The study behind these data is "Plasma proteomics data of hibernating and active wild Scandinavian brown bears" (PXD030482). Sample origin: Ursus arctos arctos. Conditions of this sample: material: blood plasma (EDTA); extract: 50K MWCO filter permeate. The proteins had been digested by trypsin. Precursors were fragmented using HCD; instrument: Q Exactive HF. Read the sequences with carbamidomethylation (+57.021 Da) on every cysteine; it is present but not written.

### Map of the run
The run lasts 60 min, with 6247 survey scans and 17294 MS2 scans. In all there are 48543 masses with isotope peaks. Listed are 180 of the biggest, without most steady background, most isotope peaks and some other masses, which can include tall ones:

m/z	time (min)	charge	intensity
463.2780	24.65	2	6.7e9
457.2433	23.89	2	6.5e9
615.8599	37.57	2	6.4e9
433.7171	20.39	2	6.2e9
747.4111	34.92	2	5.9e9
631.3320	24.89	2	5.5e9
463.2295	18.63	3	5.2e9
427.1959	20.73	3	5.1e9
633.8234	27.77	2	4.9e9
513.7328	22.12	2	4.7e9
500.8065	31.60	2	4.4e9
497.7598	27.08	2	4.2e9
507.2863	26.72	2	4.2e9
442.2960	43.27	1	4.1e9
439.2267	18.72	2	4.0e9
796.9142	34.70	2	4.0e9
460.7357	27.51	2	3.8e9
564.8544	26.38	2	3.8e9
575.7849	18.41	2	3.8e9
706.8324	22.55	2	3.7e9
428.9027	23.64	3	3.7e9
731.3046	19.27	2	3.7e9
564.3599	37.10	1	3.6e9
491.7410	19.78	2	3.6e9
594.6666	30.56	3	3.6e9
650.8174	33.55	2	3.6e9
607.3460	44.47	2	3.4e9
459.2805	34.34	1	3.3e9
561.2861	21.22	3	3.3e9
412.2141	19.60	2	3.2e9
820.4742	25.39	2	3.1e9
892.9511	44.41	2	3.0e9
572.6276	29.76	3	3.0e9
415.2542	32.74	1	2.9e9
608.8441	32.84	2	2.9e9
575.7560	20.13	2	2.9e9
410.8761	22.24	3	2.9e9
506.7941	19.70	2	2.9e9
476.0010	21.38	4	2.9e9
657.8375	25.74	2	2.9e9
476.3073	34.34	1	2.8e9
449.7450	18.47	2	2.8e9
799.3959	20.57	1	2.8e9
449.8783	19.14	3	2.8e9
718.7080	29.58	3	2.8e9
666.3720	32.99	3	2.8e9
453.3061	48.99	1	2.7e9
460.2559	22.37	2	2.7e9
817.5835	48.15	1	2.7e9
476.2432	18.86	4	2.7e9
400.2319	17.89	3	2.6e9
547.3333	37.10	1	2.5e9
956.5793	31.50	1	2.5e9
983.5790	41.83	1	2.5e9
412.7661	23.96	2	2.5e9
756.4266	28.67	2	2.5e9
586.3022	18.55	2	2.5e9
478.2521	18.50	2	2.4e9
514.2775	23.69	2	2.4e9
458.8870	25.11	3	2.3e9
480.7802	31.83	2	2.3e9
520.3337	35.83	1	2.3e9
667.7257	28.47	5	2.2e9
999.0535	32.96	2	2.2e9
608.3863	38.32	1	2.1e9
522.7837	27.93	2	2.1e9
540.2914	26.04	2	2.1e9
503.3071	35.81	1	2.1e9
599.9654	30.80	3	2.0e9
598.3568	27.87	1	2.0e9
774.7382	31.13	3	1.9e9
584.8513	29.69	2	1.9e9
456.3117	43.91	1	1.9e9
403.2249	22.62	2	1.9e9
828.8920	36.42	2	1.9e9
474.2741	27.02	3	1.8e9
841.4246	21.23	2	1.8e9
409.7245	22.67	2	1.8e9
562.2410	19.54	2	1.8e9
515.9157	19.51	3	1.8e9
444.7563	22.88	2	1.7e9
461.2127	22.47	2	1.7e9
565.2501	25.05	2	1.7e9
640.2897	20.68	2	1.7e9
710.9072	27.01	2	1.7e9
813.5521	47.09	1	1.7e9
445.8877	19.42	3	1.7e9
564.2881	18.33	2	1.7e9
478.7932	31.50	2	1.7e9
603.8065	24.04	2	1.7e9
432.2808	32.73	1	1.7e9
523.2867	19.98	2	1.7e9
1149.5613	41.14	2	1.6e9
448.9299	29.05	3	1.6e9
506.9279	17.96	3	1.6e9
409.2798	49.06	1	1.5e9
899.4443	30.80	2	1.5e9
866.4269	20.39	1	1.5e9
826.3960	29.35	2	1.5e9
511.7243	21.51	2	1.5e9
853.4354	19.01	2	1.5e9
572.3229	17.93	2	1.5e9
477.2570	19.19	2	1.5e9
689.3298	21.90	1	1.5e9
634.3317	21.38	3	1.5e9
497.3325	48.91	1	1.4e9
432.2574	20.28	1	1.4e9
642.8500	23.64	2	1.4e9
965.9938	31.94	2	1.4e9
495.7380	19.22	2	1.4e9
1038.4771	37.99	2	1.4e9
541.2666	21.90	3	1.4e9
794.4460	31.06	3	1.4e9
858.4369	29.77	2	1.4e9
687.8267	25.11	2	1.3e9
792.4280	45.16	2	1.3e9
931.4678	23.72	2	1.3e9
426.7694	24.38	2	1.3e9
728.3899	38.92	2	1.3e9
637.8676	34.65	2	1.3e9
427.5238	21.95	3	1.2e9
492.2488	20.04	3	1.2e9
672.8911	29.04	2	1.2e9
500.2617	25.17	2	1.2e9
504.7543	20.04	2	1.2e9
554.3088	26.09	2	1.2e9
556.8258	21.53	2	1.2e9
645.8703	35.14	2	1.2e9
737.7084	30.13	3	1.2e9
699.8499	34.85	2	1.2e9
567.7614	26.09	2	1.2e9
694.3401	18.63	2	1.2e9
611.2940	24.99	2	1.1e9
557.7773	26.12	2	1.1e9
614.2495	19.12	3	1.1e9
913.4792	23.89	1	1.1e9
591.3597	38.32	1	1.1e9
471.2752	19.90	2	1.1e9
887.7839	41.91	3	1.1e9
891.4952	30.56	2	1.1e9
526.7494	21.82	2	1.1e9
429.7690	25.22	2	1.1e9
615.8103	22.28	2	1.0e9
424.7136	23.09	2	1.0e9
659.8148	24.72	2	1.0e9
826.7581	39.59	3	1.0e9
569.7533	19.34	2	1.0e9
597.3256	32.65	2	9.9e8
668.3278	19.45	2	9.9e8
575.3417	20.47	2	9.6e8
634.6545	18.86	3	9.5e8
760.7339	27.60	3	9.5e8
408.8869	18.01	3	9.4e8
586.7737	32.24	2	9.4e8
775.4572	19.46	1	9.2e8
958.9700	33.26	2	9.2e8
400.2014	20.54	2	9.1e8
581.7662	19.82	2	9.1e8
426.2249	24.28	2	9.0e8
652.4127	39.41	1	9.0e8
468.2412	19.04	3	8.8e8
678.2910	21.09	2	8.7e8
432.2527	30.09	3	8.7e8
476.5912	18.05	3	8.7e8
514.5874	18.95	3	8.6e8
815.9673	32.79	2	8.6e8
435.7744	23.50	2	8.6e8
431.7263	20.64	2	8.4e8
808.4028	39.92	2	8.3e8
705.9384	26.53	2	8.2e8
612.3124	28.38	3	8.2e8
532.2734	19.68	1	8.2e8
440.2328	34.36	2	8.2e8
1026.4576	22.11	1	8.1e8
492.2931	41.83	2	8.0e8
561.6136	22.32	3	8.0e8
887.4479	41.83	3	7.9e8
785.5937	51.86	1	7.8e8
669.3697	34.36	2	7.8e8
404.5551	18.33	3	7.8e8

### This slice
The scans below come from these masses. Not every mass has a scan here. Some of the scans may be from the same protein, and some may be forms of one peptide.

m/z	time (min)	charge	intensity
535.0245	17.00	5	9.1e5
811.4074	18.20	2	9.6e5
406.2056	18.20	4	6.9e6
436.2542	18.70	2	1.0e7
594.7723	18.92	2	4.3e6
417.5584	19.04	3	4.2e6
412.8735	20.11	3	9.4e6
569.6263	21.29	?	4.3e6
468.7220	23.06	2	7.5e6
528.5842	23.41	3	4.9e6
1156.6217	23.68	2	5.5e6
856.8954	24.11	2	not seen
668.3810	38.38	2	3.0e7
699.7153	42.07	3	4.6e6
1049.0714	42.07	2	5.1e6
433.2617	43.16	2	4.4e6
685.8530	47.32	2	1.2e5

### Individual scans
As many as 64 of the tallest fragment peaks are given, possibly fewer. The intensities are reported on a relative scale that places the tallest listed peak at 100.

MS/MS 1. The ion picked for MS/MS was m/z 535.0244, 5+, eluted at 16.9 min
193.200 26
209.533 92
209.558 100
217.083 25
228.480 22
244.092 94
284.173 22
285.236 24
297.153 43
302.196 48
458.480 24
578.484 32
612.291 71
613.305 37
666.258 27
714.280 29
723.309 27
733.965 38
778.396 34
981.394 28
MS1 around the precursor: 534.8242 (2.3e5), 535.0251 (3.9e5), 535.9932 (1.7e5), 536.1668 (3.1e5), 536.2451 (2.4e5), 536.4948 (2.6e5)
Peak annotations: none made
Peptide call: not identified

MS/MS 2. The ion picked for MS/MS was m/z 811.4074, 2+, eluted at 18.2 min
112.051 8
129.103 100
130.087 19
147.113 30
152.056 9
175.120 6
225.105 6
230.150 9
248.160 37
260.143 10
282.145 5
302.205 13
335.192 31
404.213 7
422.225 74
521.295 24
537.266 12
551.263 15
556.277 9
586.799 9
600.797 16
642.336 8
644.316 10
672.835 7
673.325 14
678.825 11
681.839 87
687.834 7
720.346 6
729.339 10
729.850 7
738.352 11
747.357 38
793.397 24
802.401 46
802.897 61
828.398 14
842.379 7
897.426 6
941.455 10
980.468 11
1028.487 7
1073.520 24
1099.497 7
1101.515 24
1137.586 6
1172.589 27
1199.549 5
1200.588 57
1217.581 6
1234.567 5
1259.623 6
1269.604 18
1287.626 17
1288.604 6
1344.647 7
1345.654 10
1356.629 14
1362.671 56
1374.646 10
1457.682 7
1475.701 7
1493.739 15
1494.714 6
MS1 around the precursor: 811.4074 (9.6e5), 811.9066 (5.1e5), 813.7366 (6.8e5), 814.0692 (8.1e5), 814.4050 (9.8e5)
Peak annotations: 129.103 y1-H2O | 130.087 y1-NH3 | 147.113 y1 | 230.150 y2-H2O | 248.160 y2 | 260.143 b2 | 335.192 y3 | 404.213 y4-H2O | 422.225 y4 | 521.295 y5 | 551.263 b9++ | 600.797 b10++ | 642.336 b5 | 644.316 b11++ | 672.835 y12-H2O++ | 673.325 y12-NH3++ | 678.825 b12-H2O++ | 681.839 y12++ | 687.834 b12++ | 729.339 b13-H2O++ | 738.352 b13++ | 747.357 y13++ | 802.401 precursor-H2O++ | 802.897 precursor-NH3++ | 828.398 b7 | 980.468 y9 | 1073.520 a9 | 1101.515 b9 | 1172.589 a10 | 1200.588 b10 | 1259.623 a11 | 1269.604 b11-H2O | 1287.626 b11 | 1344.647 y12-H2O | 1345.654 y12-NH3 | 1356.629 b12-H2O | 1362.671 y12 | 1374.646 b12 | 1457.682 b13-H2O | 1475.701 b13
Peptide call: KMPERGECIVSSTK
How sure: near certain
Lower-ranked matches: none found

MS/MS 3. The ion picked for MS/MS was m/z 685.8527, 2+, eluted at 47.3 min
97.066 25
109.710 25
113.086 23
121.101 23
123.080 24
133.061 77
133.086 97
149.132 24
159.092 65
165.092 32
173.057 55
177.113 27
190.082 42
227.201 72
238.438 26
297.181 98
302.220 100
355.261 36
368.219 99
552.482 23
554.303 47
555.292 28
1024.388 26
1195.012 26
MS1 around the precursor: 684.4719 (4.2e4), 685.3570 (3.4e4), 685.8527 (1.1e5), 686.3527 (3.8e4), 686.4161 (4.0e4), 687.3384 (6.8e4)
Peak annotations: none made
Peptide call: no peptide assigned

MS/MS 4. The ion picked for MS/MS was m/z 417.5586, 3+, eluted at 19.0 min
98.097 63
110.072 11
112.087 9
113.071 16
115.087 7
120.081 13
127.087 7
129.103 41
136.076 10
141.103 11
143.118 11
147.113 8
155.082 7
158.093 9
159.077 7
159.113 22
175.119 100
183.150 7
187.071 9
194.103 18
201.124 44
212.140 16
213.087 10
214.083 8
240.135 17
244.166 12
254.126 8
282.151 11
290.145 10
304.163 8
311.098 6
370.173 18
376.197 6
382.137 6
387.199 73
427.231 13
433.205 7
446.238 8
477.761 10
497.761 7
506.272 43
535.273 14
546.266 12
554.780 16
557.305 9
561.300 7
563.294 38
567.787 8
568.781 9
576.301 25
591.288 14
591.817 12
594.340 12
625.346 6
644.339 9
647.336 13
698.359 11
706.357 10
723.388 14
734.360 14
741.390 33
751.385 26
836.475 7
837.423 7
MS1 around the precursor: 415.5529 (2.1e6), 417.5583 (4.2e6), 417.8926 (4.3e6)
Peak annotations: 98.097 a1 | 112.087 R-NH3 immonium | 158.093 y1-NH3 | 175.119 y1 | 194.103 y3++ | 212.140 a2 | 213.087 internal PD | 240.135 b2 | 290.145 y2 | 370.173 y3-NH3 | 376.197 b7++ | 387.199 y3 | 497.761 y9-NH3++ | 506.272 y9++ | 554.780 y10-NH3++ | 557.305 y5 | 563.294 y10++ | 644.339 y6 | 723.388 a7 | 734.360 b7-NH3 | 741.390 y7 | 751.385 b7
Peptide call: [Delta:H(2)C(2)]-VNNRPSGIPDR
How sure: very likely
Lower-ranked matches: none found

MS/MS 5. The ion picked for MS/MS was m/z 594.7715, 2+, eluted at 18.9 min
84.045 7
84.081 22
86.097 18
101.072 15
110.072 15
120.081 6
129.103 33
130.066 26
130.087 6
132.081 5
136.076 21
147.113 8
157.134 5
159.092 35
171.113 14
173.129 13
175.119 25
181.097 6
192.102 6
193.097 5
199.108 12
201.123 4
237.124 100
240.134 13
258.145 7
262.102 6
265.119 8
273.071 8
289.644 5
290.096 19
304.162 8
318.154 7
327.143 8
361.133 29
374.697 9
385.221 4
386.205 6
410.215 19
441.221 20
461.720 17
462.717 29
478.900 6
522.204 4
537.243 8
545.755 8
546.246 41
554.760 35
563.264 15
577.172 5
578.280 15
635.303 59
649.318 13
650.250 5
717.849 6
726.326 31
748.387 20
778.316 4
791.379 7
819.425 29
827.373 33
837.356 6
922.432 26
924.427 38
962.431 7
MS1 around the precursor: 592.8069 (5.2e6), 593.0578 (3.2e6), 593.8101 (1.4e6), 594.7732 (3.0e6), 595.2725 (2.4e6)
Peak annotations: 84.045 Q-NH3 immonium | 84.081 K-NH3 immonium | 101.072 Q immonium | 129.103 y1-H2O | 130.087 y1-NH3 | 136.076 Y immonium | 147.113 y1 | 237.124 a2 | 258.145 y2-NH3 | 265.119 b2 | 385.221 y3-H2O | 386.205 y3-NH3 | 462.717 y7++ | 522.204 internal PTYC | 563.264 y4 | 726.326 y5 | 778.316 internal PTYCQQ | 827.373 y6 | 924.427 y7
Peptide call: TYPTYCQQK
How sure: near certain
Lower-ranked matches: none found

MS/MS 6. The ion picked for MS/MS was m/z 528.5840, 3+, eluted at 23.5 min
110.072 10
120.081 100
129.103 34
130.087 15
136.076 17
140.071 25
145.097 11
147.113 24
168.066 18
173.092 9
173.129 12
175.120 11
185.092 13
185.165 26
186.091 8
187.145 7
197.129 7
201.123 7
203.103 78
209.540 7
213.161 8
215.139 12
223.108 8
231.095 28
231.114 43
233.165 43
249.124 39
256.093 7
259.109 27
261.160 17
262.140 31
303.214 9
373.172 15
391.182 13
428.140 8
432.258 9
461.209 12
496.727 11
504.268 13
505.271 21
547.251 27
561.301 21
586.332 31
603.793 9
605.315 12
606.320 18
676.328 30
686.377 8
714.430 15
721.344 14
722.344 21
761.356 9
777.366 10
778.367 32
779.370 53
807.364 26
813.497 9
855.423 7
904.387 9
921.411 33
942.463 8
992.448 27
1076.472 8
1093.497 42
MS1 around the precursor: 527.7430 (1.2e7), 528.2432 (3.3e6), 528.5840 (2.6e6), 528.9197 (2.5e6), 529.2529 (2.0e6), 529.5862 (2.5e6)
Peak annotations: 120.081 F immonium | 129.103 y1-H2O | 130.087 y1-NH3 | 145.097 internal TA-CO | 147.113 y1 | 173.092 internal TA | 187.145 internal LT-CO | 197.129 internal LT-H2O | 203.103 a2 | 215.139 internal LT | 231.095 b2 | 233.165 internal FL-CO | 261.160 internal FL | 303.214 y2 | 432.258 y3 | 461.209 y7++ | 496.727 y8++ | 547.251 y9++ | 561.301 y4 | 603.793 y10++ | 676.328 y5 | 807.364 y6 | 904.387 y7-NH3 | 921.411 y7 | 992.448 y8 | 1076.472 y9-NH3 | 1093.497 y9
Peptide call: TEFLTANMDEERK
How sure: near certain
Lower-ranked matches: none found

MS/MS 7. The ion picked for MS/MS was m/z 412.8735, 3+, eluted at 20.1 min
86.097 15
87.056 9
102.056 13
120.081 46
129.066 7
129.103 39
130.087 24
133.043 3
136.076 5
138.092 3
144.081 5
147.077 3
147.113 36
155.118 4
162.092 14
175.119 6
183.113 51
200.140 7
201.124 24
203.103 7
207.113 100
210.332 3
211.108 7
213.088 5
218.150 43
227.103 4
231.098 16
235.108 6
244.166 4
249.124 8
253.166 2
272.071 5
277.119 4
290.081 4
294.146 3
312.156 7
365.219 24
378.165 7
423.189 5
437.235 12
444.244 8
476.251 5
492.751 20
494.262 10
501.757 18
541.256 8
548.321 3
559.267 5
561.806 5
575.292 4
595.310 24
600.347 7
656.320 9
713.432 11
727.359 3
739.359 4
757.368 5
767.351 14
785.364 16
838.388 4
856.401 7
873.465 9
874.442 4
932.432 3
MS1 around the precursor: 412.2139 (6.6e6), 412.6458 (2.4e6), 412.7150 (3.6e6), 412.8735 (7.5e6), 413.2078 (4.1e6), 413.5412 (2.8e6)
Peak annotations: 86.097 L/I immonium | 102.056 E immonium | 120.081 F immonium | 129.103 y1-H2O | 130.087 y1-NH3 | 133.043 C(cam) immonium | 147.113 y1 | 200.140 y2-H2O | 201.124 y2-NH3 | 207.113 a2 | 218.150 y2 | 227.103 internal PE | 235.108 b2 | 249.124 internal FE-CO | 272.071 internal EC-H2O | 277.119 internal FE | 290.081 internal EC | 437.235 y7++ | 444.244 y4 | 492.751 y8-H2O++ | 501.757 y8++ | 559.267 internal ECLR | 575.292 y9++ | 600.347 y5 | 713.432 y6 | 873.465 y7
Peptide call: SFECLRPEAK
How sure: near certain
Lower-ranked matches: none found

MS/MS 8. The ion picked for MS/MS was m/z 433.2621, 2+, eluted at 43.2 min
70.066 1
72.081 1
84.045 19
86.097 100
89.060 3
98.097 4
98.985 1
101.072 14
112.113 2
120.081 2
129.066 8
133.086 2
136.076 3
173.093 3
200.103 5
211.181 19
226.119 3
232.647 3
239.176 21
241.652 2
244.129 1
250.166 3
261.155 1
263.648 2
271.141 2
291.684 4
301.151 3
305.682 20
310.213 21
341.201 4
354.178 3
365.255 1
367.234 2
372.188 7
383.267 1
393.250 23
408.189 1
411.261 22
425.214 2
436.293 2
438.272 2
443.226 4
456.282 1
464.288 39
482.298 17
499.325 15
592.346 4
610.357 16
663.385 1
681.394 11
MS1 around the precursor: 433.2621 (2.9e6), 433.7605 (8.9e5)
Peak annotations: none made
Peptide call: no confident match

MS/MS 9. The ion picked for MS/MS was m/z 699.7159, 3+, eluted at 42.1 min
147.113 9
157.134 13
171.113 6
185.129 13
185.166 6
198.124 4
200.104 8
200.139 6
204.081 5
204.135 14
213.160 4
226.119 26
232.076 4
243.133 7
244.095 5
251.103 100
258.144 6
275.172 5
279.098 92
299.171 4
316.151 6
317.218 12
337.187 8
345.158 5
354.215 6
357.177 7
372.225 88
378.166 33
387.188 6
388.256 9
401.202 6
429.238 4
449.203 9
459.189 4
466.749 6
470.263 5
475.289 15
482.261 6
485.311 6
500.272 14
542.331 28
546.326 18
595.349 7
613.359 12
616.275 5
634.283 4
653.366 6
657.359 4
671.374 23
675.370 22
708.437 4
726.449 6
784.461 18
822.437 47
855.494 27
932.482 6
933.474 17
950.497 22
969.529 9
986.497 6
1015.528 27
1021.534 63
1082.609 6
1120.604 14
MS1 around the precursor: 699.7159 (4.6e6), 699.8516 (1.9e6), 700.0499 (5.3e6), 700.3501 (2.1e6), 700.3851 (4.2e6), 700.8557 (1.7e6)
Peak annotations: 147.113 y1 | 157.134 a2 | 185.129 b2 | 258.144 y2-NH3 | 275.172 y2 | 316.151 internal TDV | 345.158 internal ICA | 354.215 y3-H2O | 357.177 internal LEN | 372.225 y3 | 387.188 internal ATDV | 401.202 b4 | 429.238 internal TDVL | 470.263 internal LLEN | 482.261 b5-H2O | 485.311 y4 | 500.272 b5 | 542.331 y5 | 595.349 b6-H2O | 613.359 b6 | 653.366 y6-H2O | 671.374 y6 | 708.437 b7-H2O | 784.461 y7 | 969.529 b9 | 1015.528 y9 | 1082.609 b10
Peptide call: LATDVLLENICALEGLPQK
How sure: near certain
Lower-ranked matches: none found
Likely also present: DYVAQFEASALGK (2+, m/z 699.85): 204.135 y2 | 279.098 b2 | 317.218 y3 | 378.166 b3 | 388.256 y4 | 449.203 b4 | 475.289 y5 | 546.326 y6 | 675.370 y7 | 822.437 y8 | 950.497 y9 | 1021.534 y10 | 1120.604 y11

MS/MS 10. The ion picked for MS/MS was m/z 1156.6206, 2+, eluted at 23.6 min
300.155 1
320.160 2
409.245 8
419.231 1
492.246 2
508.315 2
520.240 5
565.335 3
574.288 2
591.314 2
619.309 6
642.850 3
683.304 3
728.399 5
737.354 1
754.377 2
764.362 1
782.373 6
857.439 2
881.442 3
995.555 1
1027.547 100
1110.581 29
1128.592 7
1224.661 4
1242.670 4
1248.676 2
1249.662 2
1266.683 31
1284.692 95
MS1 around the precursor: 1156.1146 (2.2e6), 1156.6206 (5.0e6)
Peak annotations: none made
Peptide call: no confident match

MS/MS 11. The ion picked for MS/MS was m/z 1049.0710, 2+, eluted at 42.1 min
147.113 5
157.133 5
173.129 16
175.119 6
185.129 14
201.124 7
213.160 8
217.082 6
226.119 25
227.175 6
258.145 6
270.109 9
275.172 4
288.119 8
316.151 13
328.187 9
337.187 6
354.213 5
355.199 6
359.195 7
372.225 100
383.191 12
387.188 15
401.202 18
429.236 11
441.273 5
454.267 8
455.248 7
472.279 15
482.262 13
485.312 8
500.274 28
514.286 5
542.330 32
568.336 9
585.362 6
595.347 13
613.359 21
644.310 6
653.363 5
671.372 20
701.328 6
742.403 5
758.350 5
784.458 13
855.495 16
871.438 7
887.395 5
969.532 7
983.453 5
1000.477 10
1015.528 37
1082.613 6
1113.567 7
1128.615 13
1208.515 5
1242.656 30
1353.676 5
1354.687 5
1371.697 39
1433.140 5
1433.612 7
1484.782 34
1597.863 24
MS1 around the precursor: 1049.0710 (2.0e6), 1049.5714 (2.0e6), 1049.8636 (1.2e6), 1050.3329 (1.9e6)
The same neutral mass as scan 9, in a different charge state and at about the same time. Recurring here: that scan's y1, y2, y3, y4, y5, y6, y7 and y9.
Peak annotations: 147.113 y1 | 157.133 a2 | 185.129 b2 | 213.160 internal VL | 217.082 internal TD | 226.119 internal PQ | 227.175 internal LL | 258.145 y2-NH3 | 270.109 internal ATD-H2O | 275.172 y2 | 288.119 internal ATD | 316.151 internal TDV | 328.187 internal DVL | 354.213 y3-H2O | 355.199 y3-NH3 | 372.225 y3 | 383.191 b4-H2O | 387.188 internal ATDV | 401.202 b4 | 429.236 internal TDVL | 441.273 internal DVLL | 472.279 a5 | 482.262 b5-H2O | 485.312 y4 | 500.274 b5 | 542.330 y5 | 585.362 a6 | 595.347 b6-H2O | 613.359 b6 | 653.363 y6-H2O | 671.372 y6 | 784.458 y7 | 969.532 b9 | 1015.528 y9 | 1082.613 b10 | 1128.615 y10 | 1242.656 b11 | 1353.676 y12-H2O | 1354.687 y12-H2O isotope | 1371.697 y12 | 1484.782 y13 | 1597.863 y14
Peptide call: LATDVLLENICALEGLPQK
How sure: near certain
Lower-ranked matches: none found

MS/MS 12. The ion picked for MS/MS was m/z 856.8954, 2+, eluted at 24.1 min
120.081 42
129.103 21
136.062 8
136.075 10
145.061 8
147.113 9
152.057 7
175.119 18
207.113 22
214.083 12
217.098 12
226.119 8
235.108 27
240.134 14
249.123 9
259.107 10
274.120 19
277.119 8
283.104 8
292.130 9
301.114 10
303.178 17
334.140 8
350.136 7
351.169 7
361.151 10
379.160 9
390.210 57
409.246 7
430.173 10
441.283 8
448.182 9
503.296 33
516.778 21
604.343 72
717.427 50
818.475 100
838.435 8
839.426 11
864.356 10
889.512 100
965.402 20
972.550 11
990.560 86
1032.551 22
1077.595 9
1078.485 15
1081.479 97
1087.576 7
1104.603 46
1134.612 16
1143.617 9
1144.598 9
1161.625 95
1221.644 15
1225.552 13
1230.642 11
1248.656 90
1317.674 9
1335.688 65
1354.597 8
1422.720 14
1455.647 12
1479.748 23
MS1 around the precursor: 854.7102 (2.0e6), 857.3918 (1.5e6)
Peak annotations: 120.081 F immonium | 175.119 y1 | 240.134 b2-H2O | 864.356 y7 | 965.402 y8 | 1078.485 y9 | 1225.552 y10 | 1354.597 y11 | 1455.647 y12
Peptide call: EKTEFLTANMDEER
How sure: very likely
Lower-ranked matches: none found
Likely also present: FSGSSSGNTATLTISGAR (2+, m/z 857.43): 235.108 b2 | 292.130 b3 | 303.178 y3 | 379.160 b4 | 390.210 y4 | 503.296 y5 | 604.343 y6 | 717.427 y7 | 818.475 y8 | 889.512 y9 | 990.560 y10 | 1104.603 y11 | 1161.625 y12 | 1248.656 y13 | 1335.688 y14 | 1422.720 y15 | 1479.748 y16

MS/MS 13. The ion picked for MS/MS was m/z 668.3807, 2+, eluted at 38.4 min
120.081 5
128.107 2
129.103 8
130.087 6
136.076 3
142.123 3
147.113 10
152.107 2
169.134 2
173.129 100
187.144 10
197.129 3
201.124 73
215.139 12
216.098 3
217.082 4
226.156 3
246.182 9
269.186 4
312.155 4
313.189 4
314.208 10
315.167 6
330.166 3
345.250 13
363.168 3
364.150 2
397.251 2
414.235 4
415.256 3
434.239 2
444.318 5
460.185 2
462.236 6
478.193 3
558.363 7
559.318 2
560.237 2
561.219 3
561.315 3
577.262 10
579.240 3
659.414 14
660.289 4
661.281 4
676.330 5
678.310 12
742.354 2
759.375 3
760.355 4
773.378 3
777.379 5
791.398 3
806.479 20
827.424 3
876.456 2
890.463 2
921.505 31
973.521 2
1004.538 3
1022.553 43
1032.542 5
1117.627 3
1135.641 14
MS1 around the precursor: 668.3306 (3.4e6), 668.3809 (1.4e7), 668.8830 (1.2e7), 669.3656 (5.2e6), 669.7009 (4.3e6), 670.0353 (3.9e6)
Peak annotations: 120.081 F immonium | 129.103 y1-H2O | 130.087 y1-NH3 | 147.113 y1 | 173.129 a2 | 187.144 internal LT-CO | 197.129 internal LT-H2O | 201.124 b2 | 215.139 internal LT | 216.098 internal TN | 217.082 internal TD | 246.182 y2 | 312.155 internal LTD-H2O | 313.189 internal NVV | 314.208 b3 | 315.167 internal TNV | 330.166 internal LTD | 345.250 y3 | 363.168 internal FTN | 364.150 internal TDF | 414.235 internal TNVV | 415.256 b4 | 444.318 y4 | 462.236 internal FTNV | 478.193 internal DFTN | 558.363 y5 | 559.318 y10-H2O++ | 659.414 y6 | 806.479 y7 | 921.505 y8 | 1004.538 y9-H2O | 1022.553 y9 | 1117.627 y10-H2O | 1135.641 y10
Peptide call: SLLTDFTNVVVK
How sure: near certain
Lower-ranked matches: none found

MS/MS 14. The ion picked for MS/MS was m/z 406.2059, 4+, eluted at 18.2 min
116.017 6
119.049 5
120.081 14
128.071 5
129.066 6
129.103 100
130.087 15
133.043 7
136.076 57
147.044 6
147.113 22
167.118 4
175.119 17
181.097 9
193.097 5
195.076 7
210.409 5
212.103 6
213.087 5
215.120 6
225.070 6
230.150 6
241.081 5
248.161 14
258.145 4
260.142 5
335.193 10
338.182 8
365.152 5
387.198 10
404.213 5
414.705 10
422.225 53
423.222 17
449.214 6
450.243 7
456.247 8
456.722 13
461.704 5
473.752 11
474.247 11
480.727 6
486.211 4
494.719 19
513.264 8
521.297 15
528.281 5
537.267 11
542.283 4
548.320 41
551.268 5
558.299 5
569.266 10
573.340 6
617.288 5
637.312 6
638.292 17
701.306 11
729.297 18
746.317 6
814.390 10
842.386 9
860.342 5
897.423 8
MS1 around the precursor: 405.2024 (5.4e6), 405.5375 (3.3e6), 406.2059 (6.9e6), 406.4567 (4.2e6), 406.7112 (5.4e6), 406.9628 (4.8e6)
Same neutral mass as scan 2, at another charge and at about the same time. Shared peaks include scan 2's b2, b9++, y1, y2, y3, y4 and y5.
Peak annotations: 129.103 y1-H2O | 130.087 y1-NH3 | 133.043 C(cam) immonium | 147.113 y1 | 230.150 y2-H2O | 248.161 y2 | 260.142 b2 | 335.193 y3 | 404.213 y4-H2O | 414.705 b7++ | 422.225 y4 | 486.211 b8-NH3++ | 494.719 b8++ | 521.297 y5 | 551.268 b9++ | 569.266 internal PERGE | 729.297 internal PERGEC
Peptide call: KMPERGECIVSSTK
How sure: near certain
Lower-ranked matches: none found

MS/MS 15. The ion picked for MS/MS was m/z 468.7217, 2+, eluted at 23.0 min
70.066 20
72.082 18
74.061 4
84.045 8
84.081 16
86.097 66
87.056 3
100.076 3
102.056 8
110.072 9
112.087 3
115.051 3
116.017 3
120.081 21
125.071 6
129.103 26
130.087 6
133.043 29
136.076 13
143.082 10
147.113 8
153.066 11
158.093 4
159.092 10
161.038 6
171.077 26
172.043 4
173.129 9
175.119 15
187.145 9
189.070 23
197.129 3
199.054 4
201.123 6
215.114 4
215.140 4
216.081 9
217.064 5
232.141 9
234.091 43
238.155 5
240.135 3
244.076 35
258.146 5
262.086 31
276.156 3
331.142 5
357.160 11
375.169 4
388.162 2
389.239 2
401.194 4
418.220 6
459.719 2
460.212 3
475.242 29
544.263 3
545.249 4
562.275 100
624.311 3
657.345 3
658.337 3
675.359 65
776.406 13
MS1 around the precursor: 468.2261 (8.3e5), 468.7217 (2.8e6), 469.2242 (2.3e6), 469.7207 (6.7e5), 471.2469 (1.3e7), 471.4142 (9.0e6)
Peak annotations: 74.061 T immonium | 86.097 L/I immonium | 112.087 R-NH3 immonium | 133.043 a1 | 158.093 y1-NH3 | 159.092 W immonium | 173.129 internal IS-CO | 175.119 y1 | 187.145 internal TI-CO | 197.129 internal TI-H2O | 201.123 internal IS | 215.114 y2-NH3 | 215.140 internal TI | 232.141 y2 | 234.091 a2 | 240.135 internal ISG-H2O | 244.076 b2-H2O | 258.146 internal ISG | 262.086 b2 | 331.142 internal SGW | 357.160 b3-H2O | 375.169 b3 | 388.162 internal SGWG | 401.194 y3-NH3 | 418.220 y3 | 459.719 precursor-H2O++ | 460.212 precursor-NH3++ | 475.242 y4 | 544.263 y5-H2O | 545.249 y5-NH3 | 562.275 y5 | 657.345 y6-H2O | 658.337 y6-NH3 | 675.359 y6 | 776.406 y7
Peptide call: CTISGWGR
How sure: near certain
Lower-ranked matches: none found

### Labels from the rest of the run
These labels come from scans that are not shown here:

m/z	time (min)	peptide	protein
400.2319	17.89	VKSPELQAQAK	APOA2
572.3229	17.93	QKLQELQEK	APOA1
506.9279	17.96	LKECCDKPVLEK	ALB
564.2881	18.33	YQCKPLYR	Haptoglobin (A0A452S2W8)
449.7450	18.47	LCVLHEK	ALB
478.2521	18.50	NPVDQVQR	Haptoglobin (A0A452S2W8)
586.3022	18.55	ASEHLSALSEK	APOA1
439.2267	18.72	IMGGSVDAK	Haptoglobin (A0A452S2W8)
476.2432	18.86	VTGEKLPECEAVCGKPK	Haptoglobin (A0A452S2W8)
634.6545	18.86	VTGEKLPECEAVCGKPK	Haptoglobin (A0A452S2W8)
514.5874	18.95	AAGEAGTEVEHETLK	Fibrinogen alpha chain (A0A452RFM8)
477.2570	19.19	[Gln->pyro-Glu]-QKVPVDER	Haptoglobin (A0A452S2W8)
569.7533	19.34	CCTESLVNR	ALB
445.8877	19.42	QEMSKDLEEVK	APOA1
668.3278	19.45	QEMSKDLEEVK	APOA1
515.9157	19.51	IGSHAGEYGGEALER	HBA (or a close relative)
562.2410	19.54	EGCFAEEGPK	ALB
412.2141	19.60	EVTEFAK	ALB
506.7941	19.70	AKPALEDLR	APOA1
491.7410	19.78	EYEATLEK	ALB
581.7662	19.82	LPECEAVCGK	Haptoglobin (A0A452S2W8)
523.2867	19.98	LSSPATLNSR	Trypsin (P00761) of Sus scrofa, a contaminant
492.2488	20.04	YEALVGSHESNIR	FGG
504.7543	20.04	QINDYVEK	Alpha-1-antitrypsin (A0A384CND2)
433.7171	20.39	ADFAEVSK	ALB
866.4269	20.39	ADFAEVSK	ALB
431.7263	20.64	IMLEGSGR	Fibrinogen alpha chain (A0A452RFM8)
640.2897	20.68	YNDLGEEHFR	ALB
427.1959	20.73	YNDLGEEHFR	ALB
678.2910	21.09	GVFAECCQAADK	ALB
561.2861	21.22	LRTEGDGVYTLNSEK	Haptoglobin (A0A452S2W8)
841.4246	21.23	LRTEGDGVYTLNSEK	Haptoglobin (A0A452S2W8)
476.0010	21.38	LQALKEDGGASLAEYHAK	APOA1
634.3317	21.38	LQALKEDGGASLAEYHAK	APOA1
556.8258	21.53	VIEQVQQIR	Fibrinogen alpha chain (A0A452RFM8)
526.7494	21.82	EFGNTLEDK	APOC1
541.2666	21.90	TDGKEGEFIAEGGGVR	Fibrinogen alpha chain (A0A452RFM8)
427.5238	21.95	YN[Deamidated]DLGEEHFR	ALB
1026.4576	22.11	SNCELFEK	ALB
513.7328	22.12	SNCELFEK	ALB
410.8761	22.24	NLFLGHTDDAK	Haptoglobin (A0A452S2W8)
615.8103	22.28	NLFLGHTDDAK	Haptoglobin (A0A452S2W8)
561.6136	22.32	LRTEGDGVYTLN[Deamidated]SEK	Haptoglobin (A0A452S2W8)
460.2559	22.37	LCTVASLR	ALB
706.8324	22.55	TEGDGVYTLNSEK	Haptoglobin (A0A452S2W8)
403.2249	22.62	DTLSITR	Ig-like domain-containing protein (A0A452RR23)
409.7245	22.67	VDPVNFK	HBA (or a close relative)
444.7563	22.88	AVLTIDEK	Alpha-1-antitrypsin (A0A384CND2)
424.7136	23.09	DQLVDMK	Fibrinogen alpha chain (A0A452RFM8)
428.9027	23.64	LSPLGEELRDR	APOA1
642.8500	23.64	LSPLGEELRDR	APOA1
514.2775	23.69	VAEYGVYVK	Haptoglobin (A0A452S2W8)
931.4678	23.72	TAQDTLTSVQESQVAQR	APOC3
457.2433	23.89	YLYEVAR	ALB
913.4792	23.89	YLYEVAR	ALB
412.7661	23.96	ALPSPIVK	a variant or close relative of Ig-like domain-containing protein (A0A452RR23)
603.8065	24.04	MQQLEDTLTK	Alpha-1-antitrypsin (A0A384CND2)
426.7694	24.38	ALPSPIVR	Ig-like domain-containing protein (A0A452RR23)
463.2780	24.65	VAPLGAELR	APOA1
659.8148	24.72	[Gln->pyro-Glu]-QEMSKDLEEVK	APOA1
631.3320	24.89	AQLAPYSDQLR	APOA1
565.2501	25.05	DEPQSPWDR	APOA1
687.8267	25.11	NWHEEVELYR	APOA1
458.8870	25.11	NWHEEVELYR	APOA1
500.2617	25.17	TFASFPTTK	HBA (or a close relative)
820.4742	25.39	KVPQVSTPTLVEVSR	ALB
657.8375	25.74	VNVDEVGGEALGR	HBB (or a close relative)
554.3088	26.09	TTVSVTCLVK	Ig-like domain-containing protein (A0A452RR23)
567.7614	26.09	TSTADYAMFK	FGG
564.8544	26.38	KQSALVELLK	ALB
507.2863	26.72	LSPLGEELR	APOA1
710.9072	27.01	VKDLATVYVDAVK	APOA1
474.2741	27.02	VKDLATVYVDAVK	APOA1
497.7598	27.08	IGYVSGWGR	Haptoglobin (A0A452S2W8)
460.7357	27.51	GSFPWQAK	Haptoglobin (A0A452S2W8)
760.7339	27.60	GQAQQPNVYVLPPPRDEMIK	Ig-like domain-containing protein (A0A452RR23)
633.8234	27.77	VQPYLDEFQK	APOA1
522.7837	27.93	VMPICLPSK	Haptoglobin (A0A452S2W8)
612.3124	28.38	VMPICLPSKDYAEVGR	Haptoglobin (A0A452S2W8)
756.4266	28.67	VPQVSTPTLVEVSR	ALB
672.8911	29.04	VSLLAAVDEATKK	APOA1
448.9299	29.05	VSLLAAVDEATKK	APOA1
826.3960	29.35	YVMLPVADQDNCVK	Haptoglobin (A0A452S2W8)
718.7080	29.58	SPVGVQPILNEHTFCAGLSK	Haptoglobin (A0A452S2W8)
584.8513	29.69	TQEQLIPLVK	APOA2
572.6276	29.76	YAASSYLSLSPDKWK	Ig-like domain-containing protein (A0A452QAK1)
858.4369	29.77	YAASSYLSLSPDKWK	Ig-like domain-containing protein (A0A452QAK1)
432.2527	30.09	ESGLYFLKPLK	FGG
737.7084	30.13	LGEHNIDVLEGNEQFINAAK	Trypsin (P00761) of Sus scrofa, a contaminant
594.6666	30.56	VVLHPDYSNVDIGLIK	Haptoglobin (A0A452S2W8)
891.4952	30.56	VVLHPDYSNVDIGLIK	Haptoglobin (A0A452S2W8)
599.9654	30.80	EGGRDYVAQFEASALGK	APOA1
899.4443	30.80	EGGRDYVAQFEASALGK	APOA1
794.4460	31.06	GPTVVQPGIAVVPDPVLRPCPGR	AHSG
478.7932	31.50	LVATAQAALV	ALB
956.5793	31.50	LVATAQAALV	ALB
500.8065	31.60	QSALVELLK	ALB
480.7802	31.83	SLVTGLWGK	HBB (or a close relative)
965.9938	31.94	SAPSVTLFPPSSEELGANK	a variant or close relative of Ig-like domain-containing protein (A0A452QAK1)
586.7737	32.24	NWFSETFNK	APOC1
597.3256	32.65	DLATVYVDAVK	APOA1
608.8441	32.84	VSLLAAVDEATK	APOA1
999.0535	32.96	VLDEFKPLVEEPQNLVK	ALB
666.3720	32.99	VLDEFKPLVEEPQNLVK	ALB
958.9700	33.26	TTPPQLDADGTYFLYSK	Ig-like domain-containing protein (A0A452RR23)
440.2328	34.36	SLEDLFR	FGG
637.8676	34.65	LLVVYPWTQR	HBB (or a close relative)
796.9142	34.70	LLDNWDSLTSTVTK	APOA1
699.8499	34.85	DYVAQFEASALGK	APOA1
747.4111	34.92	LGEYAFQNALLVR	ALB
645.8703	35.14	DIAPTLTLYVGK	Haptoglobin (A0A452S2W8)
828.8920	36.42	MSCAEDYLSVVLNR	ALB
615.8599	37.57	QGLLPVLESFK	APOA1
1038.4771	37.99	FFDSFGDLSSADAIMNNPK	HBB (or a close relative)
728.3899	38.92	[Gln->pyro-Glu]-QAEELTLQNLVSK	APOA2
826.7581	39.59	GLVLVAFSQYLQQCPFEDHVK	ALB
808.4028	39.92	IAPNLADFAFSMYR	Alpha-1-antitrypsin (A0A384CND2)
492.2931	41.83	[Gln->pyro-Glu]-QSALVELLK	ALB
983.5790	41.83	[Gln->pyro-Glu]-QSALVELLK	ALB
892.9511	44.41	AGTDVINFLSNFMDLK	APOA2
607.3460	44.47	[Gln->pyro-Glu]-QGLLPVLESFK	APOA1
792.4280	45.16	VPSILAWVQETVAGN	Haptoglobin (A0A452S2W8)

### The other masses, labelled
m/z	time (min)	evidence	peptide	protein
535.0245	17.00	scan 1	unknown	-
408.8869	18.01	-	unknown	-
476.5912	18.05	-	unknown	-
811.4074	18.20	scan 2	KMPERGECIVSSTK	AFM
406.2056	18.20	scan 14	KMPERGECIVSSTK	AFM
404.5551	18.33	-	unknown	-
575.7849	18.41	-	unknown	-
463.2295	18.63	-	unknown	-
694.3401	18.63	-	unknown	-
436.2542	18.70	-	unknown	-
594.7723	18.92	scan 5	TYPTYCQQK	CFI
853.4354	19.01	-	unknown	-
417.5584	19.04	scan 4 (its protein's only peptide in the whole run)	[Delta:H(2)C(2)]-VNNRPSGIPDR	Ig-like domain-containing protein (A0A452QM74) (rests on one peptide)
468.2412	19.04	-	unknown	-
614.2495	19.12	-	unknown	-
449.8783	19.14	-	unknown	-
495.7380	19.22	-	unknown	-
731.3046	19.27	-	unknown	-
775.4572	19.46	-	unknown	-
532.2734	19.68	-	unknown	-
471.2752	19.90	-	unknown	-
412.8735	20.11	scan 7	SFECLRPEAK	CFI
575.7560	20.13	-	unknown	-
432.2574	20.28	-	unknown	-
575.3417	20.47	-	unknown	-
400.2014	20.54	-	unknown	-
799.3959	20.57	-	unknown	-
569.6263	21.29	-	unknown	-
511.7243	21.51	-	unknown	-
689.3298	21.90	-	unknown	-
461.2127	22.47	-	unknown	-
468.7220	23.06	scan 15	CTISGWGR	CFI
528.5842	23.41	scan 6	TEFLTANMDEERK	CFI
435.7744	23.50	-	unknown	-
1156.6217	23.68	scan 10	unknown	-
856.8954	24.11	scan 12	EKTEFLTANMDEER	CFI
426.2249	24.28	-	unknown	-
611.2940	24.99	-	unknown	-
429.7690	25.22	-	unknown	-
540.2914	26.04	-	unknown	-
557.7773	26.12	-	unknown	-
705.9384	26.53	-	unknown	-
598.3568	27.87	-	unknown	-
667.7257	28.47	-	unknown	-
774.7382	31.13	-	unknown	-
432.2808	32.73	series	likely an ethoxylated polymer, in a series 44.026 Da apart in neutral mass	-
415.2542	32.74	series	likely an ethoxylated polymer, in a series 44.026 Da apart in neutral mass	-
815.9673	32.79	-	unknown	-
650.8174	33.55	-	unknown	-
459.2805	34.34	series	likely an ethoxylated polymer, in a series 44.026 Da apart in neutral mass	-
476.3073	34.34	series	likely an ethoxylated polymer, in a series 44.026 Da apart in neutral mass	-
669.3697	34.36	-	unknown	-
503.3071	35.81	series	likely an ethoxylated polymer, in a series 44.026 Da apart in neutral mass	-
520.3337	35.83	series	likely an ethoxylated polymer, in a series 44.026 Da apart in neutral mass	-
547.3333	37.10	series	likely an ethoxylated polymer, in a series 44.026 Da apart in neutral mass	-
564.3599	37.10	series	likely an ethoxylated polymer, in a series 44.026 Da apart in neutral mass	-
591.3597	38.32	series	likely an ethoxylated polymer, in a series 44.026 Da apart in neutral mass	-
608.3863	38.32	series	likely an ethoxylated polymer, in a series 44.026 Da apart in neutral mass	-
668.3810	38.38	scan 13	SLLTDFTNVVVK	AFM
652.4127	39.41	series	likely an ethoxylated polymer, in a series 44.026 Da apart in neutral mass	-
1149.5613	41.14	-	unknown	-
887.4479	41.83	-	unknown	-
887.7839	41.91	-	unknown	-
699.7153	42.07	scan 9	LATDVLLENICALEGLPQK	AFM
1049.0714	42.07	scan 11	LATDVLLENICALEGLPQK	AFM
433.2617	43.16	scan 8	unknown	-
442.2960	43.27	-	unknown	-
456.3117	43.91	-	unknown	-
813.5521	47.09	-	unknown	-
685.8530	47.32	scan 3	unknown	-
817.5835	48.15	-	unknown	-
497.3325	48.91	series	likely an ethoxylated polymer, in a series 44.026 Da apart in neutral mass	-
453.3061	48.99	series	likely an ethoxylated polymer, in a series 44.026 Da apart in neutral mass	-
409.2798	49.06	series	likely an ethoxylated polymer, in a series 44.026 Da apart in neutral mass	-
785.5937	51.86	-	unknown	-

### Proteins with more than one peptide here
- Scans 2, 9, 11, 13 and 14: 3 peptides of Afamin (AFM, A0A452RML3, Ursus americanus). These scans cover residues 89-107, 306-319 and 568-579 of its 604 residues.
- Scans 5, 6, 7, 12 and 15: 5 peptides of Complement factor I (CFI, A0A384BZQ7, Ursus maritimus). These scans cover residues 125-143, 355-369 and 519-526 of its 635 residues.